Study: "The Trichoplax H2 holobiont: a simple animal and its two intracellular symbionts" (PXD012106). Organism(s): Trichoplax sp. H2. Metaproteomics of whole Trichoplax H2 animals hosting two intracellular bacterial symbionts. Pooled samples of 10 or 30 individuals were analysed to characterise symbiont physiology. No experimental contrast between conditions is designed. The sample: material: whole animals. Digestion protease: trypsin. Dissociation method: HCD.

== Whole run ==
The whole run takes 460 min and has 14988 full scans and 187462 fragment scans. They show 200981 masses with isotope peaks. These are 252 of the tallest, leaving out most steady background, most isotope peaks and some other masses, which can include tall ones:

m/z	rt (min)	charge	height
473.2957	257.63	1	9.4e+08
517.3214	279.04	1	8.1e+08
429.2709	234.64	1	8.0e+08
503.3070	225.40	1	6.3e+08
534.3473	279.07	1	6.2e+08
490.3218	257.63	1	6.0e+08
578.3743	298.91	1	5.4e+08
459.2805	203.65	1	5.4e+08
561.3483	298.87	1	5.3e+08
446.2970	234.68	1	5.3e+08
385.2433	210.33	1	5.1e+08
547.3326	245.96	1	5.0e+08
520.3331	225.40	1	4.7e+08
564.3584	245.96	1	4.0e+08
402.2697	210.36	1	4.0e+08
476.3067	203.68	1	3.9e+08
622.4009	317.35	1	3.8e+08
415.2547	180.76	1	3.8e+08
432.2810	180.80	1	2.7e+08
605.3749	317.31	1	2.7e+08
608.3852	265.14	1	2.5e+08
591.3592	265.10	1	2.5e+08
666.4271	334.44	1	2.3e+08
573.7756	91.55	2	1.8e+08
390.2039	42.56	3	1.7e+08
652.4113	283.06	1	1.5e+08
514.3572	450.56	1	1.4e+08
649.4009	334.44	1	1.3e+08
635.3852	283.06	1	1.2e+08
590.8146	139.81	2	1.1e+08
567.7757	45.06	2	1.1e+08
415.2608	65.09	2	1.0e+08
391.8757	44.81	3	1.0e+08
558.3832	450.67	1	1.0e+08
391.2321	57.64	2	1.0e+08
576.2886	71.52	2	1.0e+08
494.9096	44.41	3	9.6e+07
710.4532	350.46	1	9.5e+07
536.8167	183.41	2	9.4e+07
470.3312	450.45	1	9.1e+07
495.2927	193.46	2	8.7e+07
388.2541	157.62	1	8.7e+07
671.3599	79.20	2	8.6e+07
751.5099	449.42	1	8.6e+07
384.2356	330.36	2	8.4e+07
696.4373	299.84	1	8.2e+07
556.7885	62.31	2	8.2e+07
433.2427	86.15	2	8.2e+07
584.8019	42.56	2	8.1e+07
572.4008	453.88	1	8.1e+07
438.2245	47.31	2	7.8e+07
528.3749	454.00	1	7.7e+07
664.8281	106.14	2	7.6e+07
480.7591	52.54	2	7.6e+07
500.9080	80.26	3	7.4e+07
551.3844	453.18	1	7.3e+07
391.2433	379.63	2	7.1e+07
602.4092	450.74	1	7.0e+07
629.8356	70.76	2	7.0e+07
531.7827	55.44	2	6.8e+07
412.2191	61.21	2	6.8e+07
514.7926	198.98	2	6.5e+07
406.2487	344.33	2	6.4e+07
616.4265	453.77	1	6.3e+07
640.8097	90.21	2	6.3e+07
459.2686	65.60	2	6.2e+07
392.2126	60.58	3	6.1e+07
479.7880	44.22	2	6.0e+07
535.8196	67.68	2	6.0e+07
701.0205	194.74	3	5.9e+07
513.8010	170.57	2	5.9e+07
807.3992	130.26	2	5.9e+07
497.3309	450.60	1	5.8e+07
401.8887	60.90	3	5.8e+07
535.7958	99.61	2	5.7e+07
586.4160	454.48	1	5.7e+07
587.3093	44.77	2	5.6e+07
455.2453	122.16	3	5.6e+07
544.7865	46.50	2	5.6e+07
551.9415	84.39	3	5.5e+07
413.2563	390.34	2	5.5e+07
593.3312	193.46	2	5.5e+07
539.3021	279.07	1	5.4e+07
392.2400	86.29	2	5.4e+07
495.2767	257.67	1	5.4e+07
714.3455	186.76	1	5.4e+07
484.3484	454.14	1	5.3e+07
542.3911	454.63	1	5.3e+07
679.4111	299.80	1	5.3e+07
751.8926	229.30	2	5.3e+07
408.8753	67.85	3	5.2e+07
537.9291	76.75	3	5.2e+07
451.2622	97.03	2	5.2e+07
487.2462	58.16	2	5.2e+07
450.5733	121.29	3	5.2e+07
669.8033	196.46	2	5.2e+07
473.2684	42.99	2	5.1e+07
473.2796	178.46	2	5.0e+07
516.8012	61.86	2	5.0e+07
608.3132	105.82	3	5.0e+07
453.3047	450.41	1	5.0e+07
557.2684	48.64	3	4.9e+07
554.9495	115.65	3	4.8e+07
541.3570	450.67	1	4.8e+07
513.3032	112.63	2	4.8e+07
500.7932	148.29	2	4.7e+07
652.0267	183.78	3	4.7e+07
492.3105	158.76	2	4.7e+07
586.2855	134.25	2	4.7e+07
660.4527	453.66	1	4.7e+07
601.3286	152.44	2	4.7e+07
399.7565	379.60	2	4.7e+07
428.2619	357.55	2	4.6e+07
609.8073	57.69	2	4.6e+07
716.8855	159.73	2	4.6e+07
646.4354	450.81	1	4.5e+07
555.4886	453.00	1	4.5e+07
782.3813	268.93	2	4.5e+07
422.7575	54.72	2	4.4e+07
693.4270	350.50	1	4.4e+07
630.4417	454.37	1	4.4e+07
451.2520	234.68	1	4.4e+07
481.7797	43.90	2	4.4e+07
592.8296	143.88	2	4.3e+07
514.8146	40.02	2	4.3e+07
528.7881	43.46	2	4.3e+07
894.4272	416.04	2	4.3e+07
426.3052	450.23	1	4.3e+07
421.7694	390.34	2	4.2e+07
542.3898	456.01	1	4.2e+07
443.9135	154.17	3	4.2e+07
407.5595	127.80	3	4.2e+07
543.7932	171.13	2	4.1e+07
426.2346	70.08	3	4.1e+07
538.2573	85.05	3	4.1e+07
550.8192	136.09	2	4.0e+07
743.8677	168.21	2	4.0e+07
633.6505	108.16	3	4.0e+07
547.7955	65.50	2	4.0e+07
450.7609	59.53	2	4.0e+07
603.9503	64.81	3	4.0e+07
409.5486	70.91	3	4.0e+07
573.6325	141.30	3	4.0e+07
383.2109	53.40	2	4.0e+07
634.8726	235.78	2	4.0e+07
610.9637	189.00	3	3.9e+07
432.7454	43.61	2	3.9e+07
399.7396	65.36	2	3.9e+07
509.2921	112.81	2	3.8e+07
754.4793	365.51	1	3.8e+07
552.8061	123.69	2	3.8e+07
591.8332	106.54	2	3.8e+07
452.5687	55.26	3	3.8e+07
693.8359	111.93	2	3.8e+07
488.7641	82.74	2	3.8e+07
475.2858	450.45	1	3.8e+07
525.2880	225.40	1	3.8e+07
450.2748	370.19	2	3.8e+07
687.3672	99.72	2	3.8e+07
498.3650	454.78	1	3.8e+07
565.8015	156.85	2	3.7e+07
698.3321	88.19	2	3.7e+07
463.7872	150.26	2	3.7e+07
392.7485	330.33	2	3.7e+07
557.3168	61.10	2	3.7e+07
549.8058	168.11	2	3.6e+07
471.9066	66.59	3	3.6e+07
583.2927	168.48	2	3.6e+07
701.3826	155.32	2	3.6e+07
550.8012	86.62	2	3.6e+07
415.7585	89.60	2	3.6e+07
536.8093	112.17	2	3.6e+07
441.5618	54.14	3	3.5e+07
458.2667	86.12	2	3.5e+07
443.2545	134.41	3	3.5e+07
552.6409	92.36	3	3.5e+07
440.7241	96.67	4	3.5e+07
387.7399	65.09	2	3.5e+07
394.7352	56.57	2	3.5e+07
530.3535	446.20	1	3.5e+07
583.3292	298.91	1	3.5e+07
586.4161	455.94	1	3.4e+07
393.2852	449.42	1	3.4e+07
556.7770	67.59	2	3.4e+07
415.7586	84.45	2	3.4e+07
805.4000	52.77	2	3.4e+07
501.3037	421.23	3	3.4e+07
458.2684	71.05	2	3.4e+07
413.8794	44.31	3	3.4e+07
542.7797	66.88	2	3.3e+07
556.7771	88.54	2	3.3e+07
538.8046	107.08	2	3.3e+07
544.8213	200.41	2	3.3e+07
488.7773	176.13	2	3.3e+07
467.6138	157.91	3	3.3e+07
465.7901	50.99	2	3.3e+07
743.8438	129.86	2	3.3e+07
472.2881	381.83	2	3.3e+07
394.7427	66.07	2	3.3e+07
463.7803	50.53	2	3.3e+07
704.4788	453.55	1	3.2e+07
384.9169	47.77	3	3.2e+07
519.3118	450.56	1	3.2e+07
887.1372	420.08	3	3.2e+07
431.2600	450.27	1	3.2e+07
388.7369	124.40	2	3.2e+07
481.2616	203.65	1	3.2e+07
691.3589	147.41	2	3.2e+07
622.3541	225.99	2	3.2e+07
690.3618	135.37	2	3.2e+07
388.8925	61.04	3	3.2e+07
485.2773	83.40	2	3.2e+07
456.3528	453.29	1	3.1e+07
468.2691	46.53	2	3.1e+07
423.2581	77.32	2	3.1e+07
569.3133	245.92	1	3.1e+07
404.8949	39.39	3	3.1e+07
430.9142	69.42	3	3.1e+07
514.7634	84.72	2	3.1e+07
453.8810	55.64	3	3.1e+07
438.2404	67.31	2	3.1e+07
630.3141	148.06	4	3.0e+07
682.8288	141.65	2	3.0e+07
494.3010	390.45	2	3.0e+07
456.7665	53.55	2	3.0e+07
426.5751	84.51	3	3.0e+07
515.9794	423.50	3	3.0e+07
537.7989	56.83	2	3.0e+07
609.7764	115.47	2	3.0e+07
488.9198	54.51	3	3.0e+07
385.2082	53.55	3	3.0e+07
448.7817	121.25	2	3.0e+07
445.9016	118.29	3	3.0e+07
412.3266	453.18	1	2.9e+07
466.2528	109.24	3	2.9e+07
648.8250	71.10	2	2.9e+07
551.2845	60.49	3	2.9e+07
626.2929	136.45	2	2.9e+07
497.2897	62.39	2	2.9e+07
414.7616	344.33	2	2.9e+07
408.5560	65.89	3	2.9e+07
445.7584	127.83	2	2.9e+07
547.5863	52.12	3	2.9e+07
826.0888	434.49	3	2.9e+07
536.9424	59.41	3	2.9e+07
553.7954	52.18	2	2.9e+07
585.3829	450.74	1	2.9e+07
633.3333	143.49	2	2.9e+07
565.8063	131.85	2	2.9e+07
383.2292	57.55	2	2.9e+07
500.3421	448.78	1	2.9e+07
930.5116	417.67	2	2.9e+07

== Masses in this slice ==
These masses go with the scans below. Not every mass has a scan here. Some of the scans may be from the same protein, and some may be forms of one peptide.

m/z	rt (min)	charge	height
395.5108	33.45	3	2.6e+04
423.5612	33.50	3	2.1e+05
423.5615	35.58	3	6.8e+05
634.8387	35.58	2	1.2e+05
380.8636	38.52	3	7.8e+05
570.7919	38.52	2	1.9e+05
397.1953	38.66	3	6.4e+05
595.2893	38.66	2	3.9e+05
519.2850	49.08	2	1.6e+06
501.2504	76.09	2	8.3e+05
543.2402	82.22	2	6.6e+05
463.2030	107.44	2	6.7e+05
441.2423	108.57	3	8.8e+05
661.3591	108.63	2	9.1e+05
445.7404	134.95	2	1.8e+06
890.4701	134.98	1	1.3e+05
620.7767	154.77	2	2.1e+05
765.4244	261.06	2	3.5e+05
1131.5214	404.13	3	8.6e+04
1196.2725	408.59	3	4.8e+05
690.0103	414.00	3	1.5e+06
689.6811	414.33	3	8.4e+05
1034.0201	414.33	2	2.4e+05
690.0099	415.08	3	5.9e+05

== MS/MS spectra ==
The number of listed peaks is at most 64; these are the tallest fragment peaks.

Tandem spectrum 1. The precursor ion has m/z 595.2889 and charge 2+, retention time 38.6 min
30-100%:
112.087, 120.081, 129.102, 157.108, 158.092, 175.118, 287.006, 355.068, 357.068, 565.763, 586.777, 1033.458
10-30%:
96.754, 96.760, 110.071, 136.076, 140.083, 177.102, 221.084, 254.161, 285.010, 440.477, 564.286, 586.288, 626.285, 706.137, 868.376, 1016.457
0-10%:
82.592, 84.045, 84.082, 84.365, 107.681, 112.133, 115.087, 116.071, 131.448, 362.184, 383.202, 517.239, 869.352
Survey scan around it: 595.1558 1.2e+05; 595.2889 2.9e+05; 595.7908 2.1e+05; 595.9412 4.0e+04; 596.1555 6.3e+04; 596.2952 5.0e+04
Assigned peaks:
ion	m/z
y1 +R	175.118
y5	564.286
y9	1033.458
y9++	517.239
b2 +RP	254.161
b3 +E	383.202
b5 +NE	626.285
b8 +GQG	868.376
y1-H2O	157.108
y1-NH3	158.092
y3-NH3	362.184
y9-NH3	1016.457
precursor-H2O++	586.288
precursor-NH3++	586.777
imm E-H2O	84.045
imm R-NH3	112.087
imm F	120.081
Best candidate: RPENEGQGFR
Probability: 0.99
Protein: Derlin (TRIADDRAFT_23843, B3RVV6, Trichoplax adhaerens)

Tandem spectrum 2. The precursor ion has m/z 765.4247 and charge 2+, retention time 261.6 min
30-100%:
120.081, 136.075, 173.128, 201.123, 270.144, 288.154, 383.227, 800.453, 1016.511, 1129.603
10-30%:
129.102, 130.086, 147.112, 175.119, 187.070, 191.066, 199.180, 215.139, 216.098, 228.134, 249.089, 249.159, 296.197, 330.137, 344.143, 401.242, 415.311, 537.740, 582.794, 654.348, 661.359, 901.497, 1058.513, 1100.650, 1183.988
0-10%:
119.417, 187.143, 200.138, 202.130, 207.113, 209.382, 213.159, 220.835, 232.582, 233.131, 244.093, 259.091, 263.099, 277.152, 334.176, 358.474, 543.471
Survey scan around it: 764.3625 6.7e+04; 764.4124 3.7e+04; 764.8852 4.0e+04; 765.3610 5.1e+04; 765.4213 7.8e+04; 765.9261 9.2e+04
Assigned peaks: none made
Best candidate: none found

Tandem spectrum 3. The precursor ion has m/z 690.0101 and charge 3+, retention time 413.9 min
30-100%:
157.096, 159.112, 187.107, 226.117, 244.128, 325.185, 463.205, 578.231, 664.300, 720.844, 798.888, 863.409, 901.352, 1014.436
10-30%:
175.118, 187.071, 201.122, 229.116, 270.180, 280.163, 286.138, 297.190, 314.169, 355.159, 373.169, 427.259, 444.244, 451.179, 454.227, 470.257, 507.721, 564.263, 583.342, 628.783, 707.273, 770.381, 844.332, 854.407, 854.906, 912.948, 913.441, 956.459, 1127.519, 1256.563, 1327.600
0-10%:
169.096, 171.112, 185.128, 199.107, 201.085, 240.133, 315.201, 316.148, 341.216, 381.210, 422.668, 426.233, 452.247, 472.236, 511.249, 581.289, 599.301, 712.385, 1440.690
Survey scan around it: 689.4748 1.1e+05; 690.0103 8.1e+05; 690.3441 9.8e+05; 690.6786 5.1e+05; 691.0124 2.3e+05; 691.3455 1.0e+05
Assigned peaks:
ion	m/z
y1 +R	175.118
y4 +GC[Carbamidomethyl]A	463.205
y5 +N[Deamidated]	578.231
y6 +E	707.273
y7 +H	844.332
y7++	422.668
y8 +G	901.352
y8++	451.179
y9 +I	1014.436
y9++	507.721
y10 +L	1127.519
y10++	564.263
y11 +E	1256.563
y11++	628.783
y12 +A	1327.600
y12++	664.300
y13 +L	1440.690
y13++	720.844
y14++ +V	770.381
y15++ +G	798.888
y16++ +E	863.409
y17++ +V	912.948
y18++ +S	956.459
b2 +GV	157.096
b3 +S	244.128
b5 +VE	472.236
y16-H2O++	854.407
b3-H2O	226.117
b4-H2O	325.185
b5-H2O	454.227
b6-H2O	511.249
a5	444.244
internal VS-CO	159.112
internal VS-H2O	169.096
internal IG	171.112
internal LA	185.128
internal EG	187.071
internal VS	187.107
internal AE	201.085
internal VE-CO	201.122
internal VE	229.116
internal GVL	270.180
internal VEG	286.138
internal LAE	314.169
internal SVE	316.148
internal GVLA	341.216
internal SVEG	373.169
y16-H2O++ M+1	854.906
y17++ M+1	913.441
Best candidate: GVSVEGVLAELIGHEN[Deamidated]GC[Carbamidomethyl]AR
Probability: 0.99
Protein: Pyruvate dehydrogenase E1 component subunit alpha (TRIADDRAFT_63947, B3RY46, Trichoplax adhaerens)

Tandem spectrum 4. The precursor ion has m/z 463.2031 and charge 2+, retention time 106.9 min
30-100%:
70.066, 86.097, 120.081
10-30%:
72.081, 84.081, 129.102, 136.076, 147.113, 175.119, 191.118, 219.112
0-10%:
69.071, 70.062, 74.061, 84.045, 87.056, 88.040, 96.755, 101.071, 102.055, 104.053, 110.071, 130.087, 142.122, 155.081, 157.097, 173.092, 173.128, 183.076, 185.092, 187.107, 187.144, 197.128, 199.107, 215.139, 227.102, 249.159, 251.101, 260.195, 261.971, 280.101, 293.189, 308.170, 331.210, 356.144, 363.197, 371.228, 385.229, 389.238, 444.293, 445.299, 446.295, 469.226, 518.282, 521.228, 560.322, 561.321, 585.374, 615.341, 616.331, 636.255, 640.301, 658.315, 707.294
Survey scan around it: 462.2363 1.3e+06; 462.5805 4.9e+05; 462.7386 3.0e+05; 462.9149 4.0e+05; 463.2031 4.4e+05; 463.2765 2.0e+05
Assigned peaks:
ion	m/z
y1 +R	175.119
y3 +WC[Carbamidomethyl]	521.228
y4 +D	636.255
y5 +A	707.294
b2 +FA	219.112
a2	191.118
imm D	88.040
imm F	120.081
Best candidate: FAADWC[Carbamidomethyl]R
Probability: 0.95
Protein: Pyruvate dehydrogenase E1 component subunit alpha (TRIADDRAFT_63947, B3RY46, Trichoplax adhaerens)

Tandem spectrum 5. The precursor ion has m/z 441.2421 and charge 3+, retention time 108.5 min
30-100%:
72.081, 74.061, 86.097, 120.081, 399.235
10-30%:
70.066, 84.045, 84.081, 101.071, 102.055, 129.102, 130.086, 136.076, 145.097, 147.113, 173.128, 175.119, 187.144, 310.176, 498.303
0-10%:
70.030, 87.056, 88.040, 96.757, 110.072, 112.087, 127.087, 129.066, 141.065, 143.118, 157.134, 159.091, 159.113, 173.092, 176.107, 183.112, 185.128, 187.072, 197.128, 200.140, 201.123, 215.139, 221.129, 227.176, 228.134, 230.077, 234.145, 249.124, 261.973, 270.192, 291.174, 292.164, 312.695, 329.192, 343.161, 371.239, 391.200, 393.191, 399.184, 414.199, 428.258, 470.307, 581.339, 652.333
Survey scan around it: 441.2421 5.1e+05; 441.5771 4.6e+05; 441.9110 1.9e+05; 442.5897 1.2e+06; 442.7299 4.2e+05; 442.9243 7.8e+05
Assigned peaks:
ion	m/z
y1 +K	147.113
y1++	74.061
y2 +Y	310.176
y5 +DNL	652.333
b2 +RL	270.192
b3 +E	399.235
b4 +V	498.303
y1-H2O	129.102
y1-NH3	130.086
y2-H2O	292.164
b2-NH3++	127.087
b5-H2O	581.339
b5-H2O++	291.174
a3	371.239
a4	470.307
internal TA-CO	145.097
internal TA	173.092
internal VT-CO	173.128
internal VT-H2O	183.112
internal AD	187.072
internal NL-CO	200.140
internal VT	201.123
internal NL	228.134
internal DN	230.077
internal DNL	343.161
internal NLY	391.200
internal ADNL	414.199
imm V	72.081
imm E-H2O	84.045
imm K-NH3	84.081
imm L/I	86.097
imm N	87.056
imm D	88.040
imm E	102.055
imm R-NH3	112.087
imm Y	136.076
Best candidate: RLEVTADNLYK
Probability: 0.99
Protein: Pyruvate dehydrogenase E1 component subunit alpha (TRIADDRAFT_63947, B3RY46, Trichoplax adhaerens)

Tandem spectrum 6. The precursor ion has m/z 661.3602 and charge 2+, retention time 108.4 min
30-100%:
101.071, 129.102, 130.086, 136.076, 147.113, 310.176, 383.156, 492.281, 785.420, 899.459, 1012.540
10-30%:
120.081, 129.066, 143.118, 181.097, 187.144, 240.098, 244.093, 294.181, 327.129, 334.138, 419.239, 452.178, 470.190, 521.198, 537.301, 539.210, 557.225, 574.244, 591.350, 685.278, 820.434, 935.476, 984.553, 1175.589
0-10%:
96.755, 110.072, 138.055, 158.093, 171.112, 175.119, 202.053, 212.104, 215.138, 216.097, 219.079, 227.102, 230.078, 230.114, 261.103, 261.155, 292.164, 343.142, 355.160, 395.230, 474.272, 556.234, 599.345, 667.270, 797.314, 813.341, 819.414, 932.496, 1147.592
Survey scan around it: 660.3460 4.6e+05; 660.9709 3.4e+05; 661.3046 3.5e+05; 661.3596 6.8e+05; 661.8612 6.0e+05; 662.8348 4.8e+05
Assigned peaks:
ion	m/z
y1 +K	147.113
y2 +Y	310.176
y4 +NL	537.301
b5	599.345
b7 +AD	785.420
b8 +N	899.459
b9 +L	1012.540
b10 +Y	1175.589
y1-H2O	129.102
y1-NH3	130.086
y2-H2O	292.164
y10-H2O	1147.592
a9	984.553
imm Y	136.076
Best candidate: RLEVTADNLYK
Probability: 0.99
Protein: Pyruvate dehydrogenase E1 component subunit alpha (TRIADDRAFT_63947, B3RY46, Trichoplax adhaerens)

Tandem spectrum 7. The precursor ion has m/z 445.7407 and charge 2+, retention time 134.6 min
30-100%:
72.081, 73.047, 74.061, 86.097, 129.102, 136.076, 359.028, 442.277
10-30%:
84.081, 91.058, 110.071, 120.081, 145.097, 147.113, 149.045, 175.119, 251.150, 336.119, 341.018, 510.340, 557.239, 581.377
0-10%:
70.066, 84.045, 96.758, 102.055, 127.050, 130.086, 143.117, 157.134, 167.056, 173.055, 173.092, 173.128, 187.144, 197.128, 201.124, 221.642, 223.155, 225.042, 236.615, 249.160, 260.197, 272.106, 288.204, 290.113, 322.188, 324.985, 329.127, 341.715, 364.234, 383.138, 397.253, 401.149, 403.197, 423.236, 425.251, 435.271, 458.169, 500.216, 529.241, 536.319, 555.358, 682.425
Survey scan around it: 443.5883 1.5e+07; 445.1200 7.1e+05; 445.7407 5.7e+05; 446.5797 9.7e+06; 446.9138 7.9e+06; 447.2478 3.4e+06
Assigned peaks:
ion	m/z
y1 +R	175.119
y2 +I	288.204
y4 +PG	442.277
y4++	221.642
y5 +I	555.358
b2 +GD	173.055
b3 +Y	336.119
y4-NH3	425.251
imm P	70.066
imm L/I	86.097
imm Y	136.076
Best candidate: GDYIPGIR
Probability: 0.99
Protein: Pyruvate dehydrogenase E1 component subunit alpha (TRIADDRAFT_63947, B3RY46, Trichoplax adhaerens)

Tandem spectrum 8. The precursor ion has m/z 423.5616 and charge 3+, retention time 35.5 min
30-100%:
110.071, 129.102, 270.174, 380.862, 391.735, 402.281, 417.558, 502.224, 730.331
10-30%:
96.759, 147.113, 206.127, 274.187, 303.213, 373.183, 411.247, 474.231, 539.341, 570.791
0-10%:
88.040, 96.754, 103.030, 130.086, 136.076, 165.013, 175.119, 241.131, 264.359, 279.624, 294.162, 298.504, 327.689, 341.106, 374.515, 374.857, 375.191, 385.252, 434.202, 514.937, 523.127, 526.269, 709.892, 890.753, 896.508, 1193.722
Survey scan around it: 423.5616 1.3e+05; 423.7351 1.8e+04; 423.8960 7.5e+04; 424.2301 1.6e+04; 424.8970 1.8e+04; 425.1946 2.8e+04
Assigned peaks:
ion	m/z
y1 +K	147.113
y2 +R	303.213
y3 +V	402.281
y4 +H	539.341
y4++	270.174
y5++ +D	327.689
y7 +EI	896.508
b3 +TRD	373.183
b4 +E	502.224
b6 +ID	730.331
b7++ +H	434.202
y1-H2O	129.102
y1-NH3	130.086
y3-NH3	385.252
b2-NH3	241.131
a4	474.231
precursor-H2O+++	417.558
imm D	88.040
imm H	110.071
Best candidate: TRDEIDHVRK
Probability: 0.99
Protein: Pyruvate dehydrogenase E1 component subunit alpha (TRIADDRAFT_63947, B3RY46, Trichoplax adhaerens)

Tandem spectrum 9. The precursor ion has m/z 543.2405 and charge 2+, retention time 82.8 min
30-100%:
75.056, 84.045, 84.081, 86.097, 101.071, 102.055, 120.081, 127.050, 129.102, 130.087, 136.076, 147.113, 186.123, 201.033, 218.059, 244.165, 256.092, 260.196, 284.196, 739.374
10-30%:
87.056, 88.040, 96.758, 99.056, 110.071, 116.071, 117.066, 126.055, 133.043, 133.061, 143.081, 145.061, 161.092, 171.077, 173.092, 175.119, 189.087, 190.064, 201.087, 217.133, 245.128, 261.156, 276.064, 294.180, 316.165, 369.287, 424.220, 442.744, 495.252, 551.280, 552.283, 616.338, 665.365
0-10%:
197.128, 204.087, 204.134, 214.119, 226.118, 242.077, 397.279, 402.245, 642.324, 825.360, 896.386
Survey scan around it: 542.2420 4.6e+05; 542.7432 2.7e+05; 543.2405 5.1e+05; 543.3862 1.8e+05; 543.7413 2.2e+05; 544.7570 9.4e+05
Assigned peaks:
ion	m/z
y1 +K	147.113
y2 +N	261.156
y3 +Y	424.220
y4 +A	495.252
y5 +F	642.324
y6 +P	739.374
b2 +GC[Carbamidomethyl]	218.059
y1-H2O	129.102
y1-NH3	130.087
a2	190.064
internal PFA	316.165
imm E-H2O	84.045
imm K-NH3	84.081
imm N	87.056
imm E	102.055
imm F	120.081
imm C(cam)	133.043
imm Y	136.076
Best candidate: GC[Carbamidomethyl]EPFAYNK
Probability: 0.99
Protein: Pyruvate dehydrogenase E1 component subunit alpha (TRIADDRAFT_63947, B3RY46, Trichoplax adhaerens)

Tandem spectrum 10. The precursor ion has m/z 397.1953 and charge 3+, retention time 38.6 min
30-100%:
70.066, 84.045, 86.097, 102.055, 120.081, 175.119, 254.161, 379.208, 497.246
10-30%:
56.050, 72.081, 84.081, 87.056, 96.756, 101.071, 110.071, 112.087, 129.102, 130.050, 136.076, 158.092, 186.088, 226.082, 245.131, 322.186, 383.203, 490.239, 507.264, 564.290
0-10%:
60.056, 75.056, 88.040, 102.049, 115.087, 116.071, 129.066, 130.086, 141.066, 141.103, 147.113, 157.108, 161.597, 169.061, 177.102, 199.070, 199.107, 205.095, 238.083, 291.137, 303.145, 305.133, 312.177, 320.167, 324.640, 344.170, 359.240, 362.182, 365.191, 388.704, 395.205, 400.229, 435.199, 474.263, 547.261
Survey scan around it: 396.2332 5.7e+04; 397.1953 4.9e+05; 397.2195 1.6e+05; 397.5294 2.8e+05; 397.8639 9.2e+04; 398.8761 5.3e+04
The same neutral mass as scan 1, at another charge and at about the same time. Shared peaks include that scan's b2, b3, y1 and y5.
Assigned peaks:
ion	m/z
y1 +R	175.119
y2 +F	322.186
y2++	161.597
y3 +G	379.208
y4 +Q	507.264
y5 +G	564.290
b2 +RP	254.161
b3 +E	383.203
b4 +N	497.246
y1-H2O	157.108
y1-NH3	158.092
y3-NH3	362.182
y4-NH3	490.239
y5-NH3	547.261
b3-H2O	365.191
b5-NH3++	305.133
internal GF-CO	177.102
internal GQ	186.088
internal GF	205.095
imm P	70.066
imm E-H2O	84.045
imm N	87.056
imm Q	101.071
imm E	102.055
imm R-NH3	112.087
imm F	120.081
Best candidate: RPENEGQGFR
Probability: 0.99
Protein: Derlin (TRIADDRAFT_23843, B3RVV6, Trichoplax adhaerens)

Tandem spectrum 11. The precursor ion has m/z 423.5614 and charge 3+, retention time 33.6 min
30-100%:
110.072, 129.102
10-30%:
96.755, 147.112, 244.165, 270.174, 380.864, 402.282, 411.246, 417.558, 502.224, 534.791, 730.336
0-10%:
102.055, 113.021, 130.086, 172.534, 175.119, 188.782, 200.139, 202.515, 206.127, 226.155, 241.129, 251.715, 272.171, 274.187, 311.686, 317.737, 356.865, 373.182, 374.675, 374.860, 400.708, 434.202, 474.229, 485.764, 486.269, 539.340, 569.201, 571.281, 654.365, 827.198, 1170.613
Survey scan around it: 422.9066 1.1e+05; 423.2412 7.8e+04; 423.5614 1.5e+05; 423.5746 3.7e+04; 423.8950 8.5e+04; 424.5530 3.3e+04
Same precursor as scan 8, but 2 min earlier. Shared peaks include that scan's b3, b4, b6, b7++, y1, y3, y4 and y4++.
Assigned peaks:
ion	m/z
y1 +K	147.112
y3 +VR	402.282
y4 +H	539.340
y4++	270.174
y5 +D	654.365
b3 +TRD	373.182
b4 +E	502.224
b6 +ID	730.336
b7++ +H	434.202
y1-H2O	129.102
y1-NH3	130.086
b2-NH3	241.129
a4	474.229
precursor-H2O+++	417.558
imm E	102.055
imm H	110.072
Best candidate: TRDEIDHVRK
Probability: 0.99
Protein: Pyruvate dehydrogenase E1 component subunit alpha (TRIADDRAFT_63947, B3RY46, Trichoplax adhaerens)

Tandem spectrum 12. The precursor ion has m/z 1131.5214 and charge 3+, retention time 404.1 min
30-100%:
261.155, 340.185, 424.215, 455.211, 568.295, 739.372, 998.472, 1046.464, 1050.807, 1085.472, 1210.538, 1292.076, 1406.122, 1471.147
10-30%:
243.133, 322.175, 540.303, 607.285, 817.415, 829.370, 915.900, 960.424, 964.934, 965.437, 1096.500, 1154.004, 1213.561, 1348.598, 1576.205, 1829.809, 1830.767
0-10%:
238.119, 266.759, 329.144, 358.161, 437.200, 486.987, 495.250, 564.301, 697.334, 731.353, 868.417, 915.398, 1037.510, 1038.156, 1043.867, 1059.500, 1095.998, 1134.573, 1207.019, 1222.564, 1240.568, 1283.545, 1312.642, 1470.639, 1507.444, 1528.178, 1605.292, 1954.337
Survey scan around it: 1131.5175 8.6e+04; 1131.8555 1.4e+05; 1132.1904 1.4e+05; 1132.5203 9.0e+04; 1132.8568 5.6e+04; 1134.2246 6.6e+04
Against scan 9, this peptide measures about 2307.08 Da heavier. Shared peaks include scan 9's y2, y3, y4 and y6.
Assigned peaks:
ion	m/z
y2 +NK	261.155
y3 +Y	424.215
y4 +A	495.250
y6 +PF	739.372
y7 +E	868.417
y9 +GC[Carbamidomethyl]	1085.472
y10 +K	1213.561
y10++	607.285
y11 +V	1312.642
y14++ +ESE	829.370
y16 +GD	1829.809
y16++	915.398
y17++ +V	964.934
y18++ +Y	1046.464
y19++ +V	1095.998
y21++ +ND	1210.538
y22++ +Y	1292.076
y23++ +L	1348.598
y24++ +D	1406.122
y25++ +E	1470.639
y27+++ +PL	1050.807
b2 +EL	243.133
b3 +P	340.185
b6 +LED	697.334
y22-NH3++	1283.545
b3-H2O	322.175
b5-H2O	564.301
internal NDV	329.144
internal LED	358.161
internal PLED	455.211
internal PLEDL	568.295
internal PLEDLY	731.353
y17++ M+1	965.437
Best candidate: ELPLEDLYNDVYVGDESEVKGC[Carbamidomethyl]EPFAYNK
Probability: 0.99
Protein: Pyruvate dehydrogenase E1 component subunit alpha (TRIADDRAFT_63947, B3RY46, Trichoplax adhaerens)

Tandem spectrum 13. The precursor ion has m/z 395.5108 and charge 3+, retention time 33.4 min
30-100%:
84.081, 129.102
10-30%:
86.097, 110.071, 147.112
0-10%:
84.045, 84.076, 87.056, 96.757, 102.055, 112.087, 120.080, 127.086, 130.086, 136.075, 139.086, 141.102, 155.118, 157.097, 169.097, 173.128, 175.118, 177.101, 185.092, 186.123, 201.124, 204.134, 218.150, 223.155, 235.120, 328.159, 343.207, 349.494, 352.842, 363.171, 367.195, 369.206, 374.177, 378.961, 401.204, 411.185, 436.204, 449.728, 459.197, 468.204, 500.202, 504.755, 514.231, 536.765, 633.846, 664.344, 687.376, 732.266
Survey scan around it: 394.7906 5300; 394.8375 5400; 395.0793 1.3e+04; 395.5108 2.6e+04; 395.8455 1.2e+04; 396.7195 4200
Assigned peaks:
ion	m/z
y1 +K	147.112
y2 +G	204.134
y3 +Y	367.195
y4 +M[Oxidation]	514.231
y9++	500.202
b2 +GK	186.123
y1-H2O	129.102
y1-NH3	130.086
y9-CH4SO++	468.204
b2-NH3	169.097
precursor-CH4SO+++	374.177
imm K-NH3	84.081
imm H	110.071
imm Y	136.075
Best candidate: GKGGSM[Oxidation]HM[Oxidation]YGK
Probability: 0.99
Protein: Pyruvate dehydrogenase E1 component subunit alpha (TRIADDRAFT_63947, B3RY46, Trichoplax adhaerens)

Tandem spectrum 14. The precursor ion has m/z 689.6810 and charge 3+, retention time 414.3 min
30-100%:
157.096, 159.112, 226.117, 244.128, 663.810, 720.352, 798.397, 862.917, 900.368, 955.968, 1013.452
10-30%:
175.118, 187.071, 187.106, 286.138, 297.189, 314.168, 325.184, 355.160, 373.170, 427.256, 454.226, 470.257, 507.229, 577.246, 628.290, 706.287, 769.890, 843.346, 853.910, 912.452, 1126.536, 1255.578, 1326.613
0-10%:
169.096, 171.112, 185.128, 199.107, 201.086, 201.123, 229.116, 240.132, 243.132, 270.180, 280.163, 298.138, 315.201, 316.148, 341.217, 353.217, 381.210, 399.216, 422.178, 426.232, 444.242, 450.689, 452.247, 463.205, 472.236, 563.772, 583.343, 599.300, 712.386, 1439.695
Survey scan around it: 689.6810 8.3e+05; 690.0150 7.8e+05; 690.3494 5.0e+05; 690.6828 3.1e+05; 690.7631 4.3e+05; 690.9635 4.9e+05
Compared with scan 3, this peptide measures about 0.99 Da lighter. Shared peaks include that scan's b2, b3, b5, y1 and y4. Shifted by that mass, divided by the ion's charge: scan 3's y5 to 577.246, y6 to 706.287, y7 to 843.346, y7++ to 422.178, y8 to 900.368.
Assigned peaks:
ion	m/z
y1 +R	175.118
y4 +GC[Carbamidomethyl]A	463.205
y5 +N	577.246
y6 +E	706.287
y7 +H	843.346
y7++	422.178
y8 +G	900.368
y8++	450.689
y9 +I	1013.452
y9++	507.229
y10 +L	1126.536
y10++	563.772
y11 +E	1255.578
y11++	628.290
y12 +A	1326.613
y12++	663.810
y13 +L	1439.695
y13++	720.352
y14++ +V	769.890
y15++ +G	798.397
y16++ +E	862.917
y17++ +V	912.452
y18++ +S	955.968
b2 +GV	157.096
b3 +S	244.128
b5 +VE	472.236
y16-H2O++	853.910
b3-H2O	226.117
b4-H2O	325.184
b5-H2O	454.226
a5	444.242
internal VS-CO	159.112
internal VS-H2O	169.096
internal IG	171.112
internal LA	185.128
internal EG	187.071
internal VS	187.106
internal AE	201.086
internal VE-CO	201.123
internal VE	229.116
internal EL	243.132
internal GVL	270.180
internal VEG	286.138
internal SVE-H2O	298.138
internal LAE	314.168
internal SVE	316.148
internal GVLA	341.217
internal SVEG	373.170
Best candidate: GVSVEGVLAELIGHENGC[Carbamidomethyl]AR
Probability: 0.99
Protein: Pyruvate dehydrogenase E1 component subunit alpha (TRIADDRAFT_63947, B3RY46, Trichoplax adhaerens)

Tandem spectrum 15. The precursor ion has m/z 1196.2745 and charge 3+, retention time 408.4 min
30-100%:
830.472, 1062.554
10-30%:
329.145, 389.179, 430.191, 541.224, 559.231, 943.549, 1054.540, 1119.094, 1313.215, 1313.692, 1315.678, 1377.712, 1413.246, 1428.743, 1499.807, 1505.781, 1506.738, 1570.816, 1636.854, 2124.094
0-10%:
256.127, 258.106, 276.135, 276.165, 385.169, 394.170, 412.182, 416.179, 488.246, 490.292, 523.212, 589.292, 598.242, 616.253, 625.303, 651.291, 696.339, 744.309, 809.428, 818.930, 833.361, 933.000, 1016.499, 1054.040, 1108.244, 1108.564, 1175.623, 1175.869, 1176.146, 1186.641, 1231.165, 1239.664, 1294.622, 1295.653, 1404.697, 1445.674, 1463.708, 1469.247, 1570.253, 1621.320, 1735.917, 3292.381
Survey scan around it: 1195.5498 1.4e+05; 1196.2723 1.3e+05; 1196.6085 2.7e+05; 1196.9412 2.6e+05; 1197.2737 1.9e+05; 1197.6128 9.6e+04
Assigned peaks:
ion	m/z
y2 +TR	276.165
y4 +TI	490.292
y8	830.472
y9 +L	943.549
y11 +NE	1186.641
y12 +E	1315.678
y13 +L	1428.743
y14 +A	1499.807
y15 +H	1636.854
y15++	818.930
y16 +V	1735.917
y19 +PYQ	2124.094
y19++	1062.554
y20++ +L	1119.094
y21++ +L	1175.623
y22++ +Q	1239.664
y23++ +F	1313.215
y24++ +E	1377.712
y25++ +A	1413.246
y27++ +GQ	1505.781
b9	833.361
b14	1463.708
y19-NH3++	1054.040
y22-NH3++	1231.165
y25-NH3++	1404.697
b3-H2O	258.106
b4-H2O	329.145
b5-H2O	430.191
b6-H2O	559.231
b7-H2O	616.253
b8-H2O	744.309
b14-H2O	1445.674
internal FQ	276.135
internal PYQ	389.179
internal PYQV	488.246
internal PYQVH	625.303
internal PYQVHA	696.339
y19-NH3++ M+1	1054.540
Best candidate: SSTATEGQAEFQLLPYQVHALENELPTAATITR
Probability: 0.99
Protein: Pyruvate dehydrogenase E1 component subunit alpha (TRIADDRAFT_63947, B3RY46, Trichoplax adhaerens)

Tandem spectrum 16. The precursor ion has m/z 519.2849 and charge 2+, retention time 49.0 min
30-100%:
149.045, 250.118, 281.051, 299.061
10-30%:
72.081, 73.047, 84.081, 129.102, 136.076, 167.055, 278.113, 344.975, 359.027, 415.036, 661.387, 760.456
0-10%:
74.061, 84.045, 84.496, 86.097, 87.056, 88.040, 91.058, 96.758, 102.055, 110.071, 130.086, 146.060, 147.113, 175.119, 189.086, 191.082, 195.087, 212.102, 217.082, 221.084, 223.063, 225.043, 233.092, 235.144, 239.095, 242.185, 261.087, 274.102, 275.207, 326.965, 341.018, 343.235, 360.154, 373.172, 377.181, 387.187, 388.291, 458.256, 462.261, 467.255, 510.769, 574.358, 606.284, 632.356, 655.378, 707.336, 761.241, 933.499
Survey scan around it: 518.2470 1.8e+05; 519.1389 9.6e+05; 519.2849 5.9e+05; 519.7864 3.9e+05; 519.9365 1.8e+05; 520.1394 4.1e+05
Assigned peaks:
ion	m/z
y1 +K	147.113
y2 +K	275.207
y3 +L	388.291
y5 +GE	574.358
y6 +S	661.387
y7 +V	760.456
y8++ +Y	462.261
b2 +NY	278.113
b3 +V	377.181
y1-H2O	129.102
y1-NH3	130.086
b2-NH3	261.087
b3-NH3	360.154
a1	87.056
a2	250.118
precursor-NH3++	510.769
internal SGE	274.102
internal VSGE	373.172
internal SGEL	387.187
imm V	72.081
imm E-H2O	84.045
imm K-NH3	84.081
imm L/I	86.097
imm E	102.055
imm Y	136.076
Best candidate: NYVSGELKK
Probability: 0.99
Protein: Pyruvate dehydrogenase E1 component subunit alpha (TRIADDRAFT_63947, B3RY46, Trichoplax adhaerens)

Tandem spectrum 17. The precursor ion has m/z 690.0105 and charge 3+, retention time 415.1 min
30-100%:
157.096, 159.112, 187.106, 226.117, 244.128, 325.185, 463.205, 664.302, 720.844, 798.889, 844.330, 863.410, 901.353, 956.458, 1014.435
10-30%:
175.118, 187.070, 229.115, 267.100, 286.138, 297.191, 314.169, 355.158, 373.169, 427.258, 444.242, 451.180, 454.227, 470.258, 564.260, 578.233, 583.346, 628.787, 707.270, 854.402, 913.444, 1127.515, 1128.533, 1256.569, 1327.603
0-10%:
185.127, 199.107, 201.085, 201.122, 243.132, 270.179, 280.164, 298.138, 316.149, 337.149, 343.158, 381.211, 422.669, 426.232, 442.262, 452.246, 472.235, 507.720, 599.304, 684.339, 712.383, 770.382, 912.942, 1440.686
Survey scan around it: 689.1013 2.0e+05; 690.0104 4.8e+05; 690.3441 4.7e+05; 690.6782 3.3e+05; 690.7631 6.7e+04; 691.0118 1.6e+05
The same precursor as scan 3. Recurring here: that scan's y12++, y13, y13++, y14++, y15++, y16++, y17++ and y18++.
Assigned peaks:
ion	m/z
y1 +R	175.118
y4 +GC[Carbamidomethyl]A	463.205
y5 +N[Deamidated]	578.233
y6 +E	707.270
y7 +H	844.330
y7++	422.669
y8 +G	901.353
y8++	451.180
y9 +I	1014.435
y9++	507.720
y10 +L	1127.515
y10++	564.260
y11 +E	1256.569
y11++	628.787
y12 +A	1327.603
y12++	664.302
y13 +L	1440.686
y13++	720.844
y14++ +V	770.382
y15++ +G	798.889
y16++ +E	863.410
y17++ +V	912.942
y18++ +S	956.458
b2 +GV	157.096
b3 +S	244.128
b5 +VE	472.235
y16-H2O++	854.402
b3-H2O	226.117
b4-H2O	325.185
b5-H2O	454.227
a5	444.242
internal VS-CO	159.112
internal LA	185.127
internal EG	187.070
internal VS	187.106
internal AE	201.085
internal VE-CO	201.122
internal VE	229.115
internal EL	243.132
internal GVL	270.179
internal VEG	286.138
internal SVE-H2O	298.138
internal LAE	314.169
internal SVE	316.149
internal SVEG	373.169
y17++ M+1	913.444
Best candidate: GVSVEGVLAELIGHEN[Deamidated]GC[Carbamidomethyl]AR
Probability: 0.99
Protein: Pyruvate dehydrogenase E1 component subunit alpha (TRIADDRAFT_63947, B3RY46, Trichoplax adhaerens)

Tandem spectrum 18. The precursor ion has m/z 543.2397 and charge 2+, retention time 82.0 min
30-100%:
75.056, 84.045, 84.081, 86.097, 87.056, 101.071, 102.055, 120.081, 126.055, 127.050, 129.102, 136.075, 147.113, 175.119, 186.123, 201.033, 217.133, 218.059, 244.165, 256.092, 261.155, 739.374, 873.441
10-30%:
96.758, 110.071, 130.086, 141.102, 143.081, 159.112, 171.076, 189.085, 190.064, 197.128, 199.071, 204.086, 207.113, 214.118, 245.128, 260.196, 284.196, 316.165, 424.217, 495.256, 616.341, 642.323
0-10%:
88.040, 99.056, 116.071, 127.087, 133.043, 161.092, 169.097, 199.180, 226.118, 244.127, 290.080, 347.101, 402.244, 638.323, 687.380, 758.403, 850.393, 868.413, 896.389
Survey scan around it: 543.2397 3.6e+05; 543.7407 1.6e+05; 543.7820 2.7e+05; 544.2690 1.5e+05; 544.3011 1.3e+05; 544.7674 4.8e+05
The same precursor as scan 9. The peaks in common include that scan's b2, y1, y2, y3, y4, y5 and y6.
Assigned peaks:
ion	m/z
y1 +K	147.113
y2 +N	261.155
y3 +Y	424.217
y4 +A	495.256
y5 +F	642.323
y6 +P	739.374
y7 +E	868.413
b2 +GC[Carbamidomethyl]	218.059
b3 +E	347.101
y1-H2O	129.102
y1-NH3	130.086
y2-NH3	244.127
a2	190.064
internal PFA	316.165
imm E-H2O	84.045
imm K-NH3	84.081
imm N	87.056
imm E	102.055
imm F	120.081
imm C(cam)	133.043
imm Y	136.075
Best candidate: GC[Carbamidomethyl]EPFAYNK
Probability: 0.99
Protein: Pyruvate dehydrogenase E1 component subunit alpha (TRIADDRAFT_63947, B3RY46, Trichoplax adhaerens)

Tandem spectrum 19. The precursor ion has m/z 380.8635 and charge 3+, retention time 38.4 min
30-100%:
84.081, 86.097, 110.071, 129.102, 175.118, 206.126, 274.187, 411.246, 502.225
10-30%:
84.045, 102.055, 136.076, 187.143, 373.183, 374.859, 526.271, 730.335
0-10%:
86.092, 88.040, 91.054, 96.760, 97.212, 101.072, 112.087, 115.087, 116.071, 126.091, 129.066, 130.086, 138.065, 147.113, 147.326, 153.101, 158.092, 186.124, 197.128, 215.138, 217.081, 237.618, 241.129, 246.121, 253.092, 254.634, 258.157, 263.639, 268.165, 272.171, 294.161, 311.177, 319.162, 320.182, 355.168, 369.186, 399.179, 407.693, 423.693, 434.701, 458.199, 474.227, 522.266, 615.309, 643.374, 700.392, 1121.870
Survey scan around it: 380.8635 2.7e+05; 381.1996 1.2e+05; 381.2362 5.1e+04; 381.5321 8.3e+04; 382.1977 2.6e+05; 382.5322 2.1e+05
Against scan 11, this peptide measures about 128.09 Da lighter. Recurring here: that scan's b3, b4 and b6. Shifted by that mass, divided by the ion's charge: scan 11's y3 to 274.187 (y2 here), y4 to 411.246 (y3 here), y4++ to 206.126 (y3++ here), y5 to 526.271 (y4 here).
Assigned peaks:
ion	m/z
y1 +R	175.118
y2 +V	274.187
y3 +H	411.246
y3++	206.126
y4 +D	526.271
y4++	263.639
y5++ +I	320.182
b2 +TR	258.157
b3 +D	373.183
b4 +E	502.225
b5 +I	615.309
b6 +D	730.335
y1-NH3	158.092
y4-H2O++	254.634
y5-H2O++	311.177
b2-NH3	241.129
b3-H2O	355.168
a4	474.227
precursor-H2O+++	374.859
internal DH	253.092
imm E-H2O	84.045
imm L/I	86.097
imm D	88.040
imm E	102.055
imm H	110.071
imm R-NH3	112.087
Best candidate: TRDEIDHVR
Probability: 0.99
Protein: Pyruvate dehydrogenase E1 component subunit alpha (TRIADDRAFT_63947, B3RY46, Trichoplax adhaerens)

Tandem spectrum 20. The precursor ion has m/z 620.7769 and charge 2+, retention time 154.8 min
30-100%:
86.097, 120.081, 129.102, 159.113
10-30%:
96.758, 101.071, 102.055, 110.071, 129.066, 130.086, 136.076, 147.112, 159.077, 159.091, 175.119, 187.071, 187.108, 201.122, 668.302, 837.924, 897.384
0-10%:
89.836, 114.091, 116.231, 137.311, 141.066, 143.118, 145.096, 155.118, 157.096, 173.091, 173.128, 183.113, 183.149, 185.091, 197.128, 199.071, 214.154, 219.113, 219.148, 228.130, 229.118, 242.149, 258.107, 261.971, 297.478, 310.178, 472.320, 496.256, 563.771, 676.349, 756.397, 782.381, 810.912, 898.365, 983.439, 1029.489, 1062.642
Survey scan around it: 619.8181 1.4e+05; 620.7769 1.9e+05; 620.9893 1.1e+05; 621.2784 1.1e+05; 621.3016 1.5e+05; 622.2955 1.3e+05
Assigned peaks:
ion	m/z
y1 +K	147.112
y2 +Y	310.178
y3 +W	496.256
y5 +GD	668.302
y8 +SDI	983.439
b2 +AG	129.066
b3 +E	258.107
y1-H2O	129.102
y1-NH3	130.086
a2	101.071
imm L/I	86.097
imm E	102.055
imm Y	136.076
imm W	159.091
Best candidate: AGESDIGDWYK
Probability: 0.99
Protein: Derlin (TRIADDRAFT_23843, B3RVV6, Trichoplax adhaerens)

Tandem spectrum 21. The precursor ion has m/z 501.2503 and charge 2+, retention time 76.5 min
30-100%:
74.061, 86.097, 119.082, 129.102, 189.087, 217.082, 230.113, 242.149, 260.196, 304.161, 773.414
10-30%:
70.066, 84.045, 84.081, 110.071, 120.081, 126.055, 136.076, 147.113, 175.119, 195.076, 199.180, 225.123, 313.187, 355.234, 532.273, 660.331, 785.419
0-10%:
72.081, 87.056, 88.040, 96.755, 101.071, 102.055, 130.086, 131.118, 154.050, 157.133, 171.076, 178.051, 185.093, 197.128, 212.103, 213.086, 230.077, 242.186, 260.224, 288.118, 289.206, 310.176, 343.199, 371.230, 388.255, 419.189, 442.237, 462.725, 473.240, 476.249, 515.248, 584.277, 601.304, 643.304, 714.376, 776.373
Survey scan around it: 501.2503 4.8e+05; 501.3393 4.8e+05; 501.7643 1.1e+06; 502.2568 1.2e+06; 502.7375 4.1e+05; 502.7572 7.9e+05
Assigned peaks:
ion	m/z
y1 +K	147.113
y2 +Y	310.176
y3 +Y	473.240
y4 +Q	601.304
y5 +L	714.376
y6 +A	785.419
b2 +SE	217.082
b3 +A	288.118
y1-H2O	129.102
y1-NH3	130.086
a2	189.087
internal ALQ	313.187
internal ALQY	476.249
imm E-H2O	84.045
imm K-NH3	84.081
imm L/I	86.097
imm Q	101.071
imm E	102.055
imm Y	136.076
Best candidate: SEALQYYK
Probability: 0.99
Protein: Pyruvate dehydrogenase E1 component subunit alpha (TRIADDRAFT_63947, B3RY46, Trichoplax adhaerens)
Further peaks fit a co-eluting peptide: TQLQLDER [z=2] - y1 175.119, b2 230.113, y2 304.161, b3 343.199, y3 419.189, y4 532.273, y5 660.331, y6 773.414

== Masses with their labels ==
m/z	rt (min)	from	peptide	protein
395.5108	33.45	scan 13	GKGGSM[Oxidation]HM[Oxidation]YGK	Pyruvate dehydrogenase E1 component subunit alpha (B3RY46)
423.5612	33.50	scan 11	TRDEIDHVRK	Pyruvate dehydrogenase E1 component subunit alpha (B3RY46)
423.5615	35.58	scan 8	TRDEIDHVRK	Pyruvate dehydrogenase E1 component subunit alpha (B3RY46)
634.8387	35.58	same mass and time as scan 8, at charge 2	TRDEIDHVRK	Pyruvate dehydrogenase E1 component subunit alpha (B3RY46)
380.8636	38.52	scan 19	TRDEIDHVR	Pyruvate dehydrogenase E1 component subunit alpha (B3RY46)
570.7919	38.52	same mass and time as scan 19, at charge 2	TRDEIDHVR	Pyruvate dehydrogenase E1 component subunit alpha (B3RY46)
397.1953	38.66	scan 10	RPENEGQGFR	Derlin (B3RVV6)
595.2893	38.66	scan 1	RPENEGQGFR	Derlin (B3RVV6)
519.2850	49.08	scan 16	NYVSGELKK	Pyruvate dehydrogenase E1 component subunit alpha (B3RY46)
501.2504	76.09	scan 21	SEALQYYK	Pyruvate dehydrogenase E1 component subunit alpha (B3RY46)
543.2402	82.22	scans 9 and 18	GC[Carbamidomethyl]EPFAYNK	Pyruvate dehydrogenase E1 component subunit alpha (B3RY46)
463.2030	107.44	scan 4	FAADWC[Carbamidomethyl]R	Pyruvate dehydrogenase E1 component subunit alpha (B3RY46)
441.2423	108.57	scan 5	RLEVTADNLYK	Pyruvate dehydrogenase E1 component subunit alpha (B3RY46)
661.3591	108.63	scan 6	RLEVTADNLYK	Pyruvate dehydrogenase E1 component subunit alpha (B3RY46)
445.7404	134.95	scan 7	GDYIPGIR	Pyruvate dehydrogenase E1 component subunit alpha (B3RY46)
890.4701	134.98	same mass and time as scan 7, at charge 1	GDYIPGIR	Pyruvate dehydrogenase E1 component subunit alpha (B3RY46)
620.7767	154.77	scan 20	AGESDIGDWYK	Derlin (B3RVV6)
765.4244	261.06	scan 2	no label	-
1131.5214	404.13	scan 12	ELPLEDLYNDVYVGDESEVKGC[Carbamidomethyl]EPFAYNK	Pyruvate dehydrogenase E1 component subunit alpha (B3RY46)
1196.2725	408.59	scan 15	SSTATEGQAEFQLLPYQVHALENELPTAATITR	Pyruvate dehydrogenase E1 component subunit alpha (B3RY46)
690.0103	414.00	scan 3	GVSVEGVLAELIGHEN[Deamidated]GC[Carbamidomethyl]AR	Pyruvate dehydrogenase E1 component subunit alpha (B3RY46)
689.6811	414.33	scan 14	GVSVEGVLAELIGHENGC[Carbamidomethyl]AR	Pyruvate dehydrogenase E1 component subunit alpha (B3RY46)
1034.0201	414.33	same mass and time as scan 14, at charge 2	GVSVEGVLAELIGHENGC[Carbamidomethyl]AR	Pyruvate dehydrogenase E1 component subunit alpha (B3RY46)
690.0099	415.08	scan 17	GVSVEGVLAELIGHEN[Deamidated]GC[Carbamidomethyl]AR	Pyruvate dehydrogenase E1 component subunit alpha (B3RY46)

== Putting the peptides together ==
- Scans 1, 10 and 20: 2 peptides of Derlin (TRIADDRAFT_23843, B3RVV6, Trichoplax adhaerens). These scans cover residues 2-12 and 231-240 of its 253 residues.
- Scans 3, 4, 5, 6, 7, 8, 9, 11, 12, 13, 14, 15, 16, 17, 18, 19 and 21: 12 peptides of Pyruvate dehydrogenase E1 component subunit alpha (TRIADDRAFT_63947, B3RY46, Trichoplax adhaerens). These scans cover residues 23-63, 70-80, 125-155, 243-250, 265-271, 300-309, 341-349 and 355-383 of its 389 residues.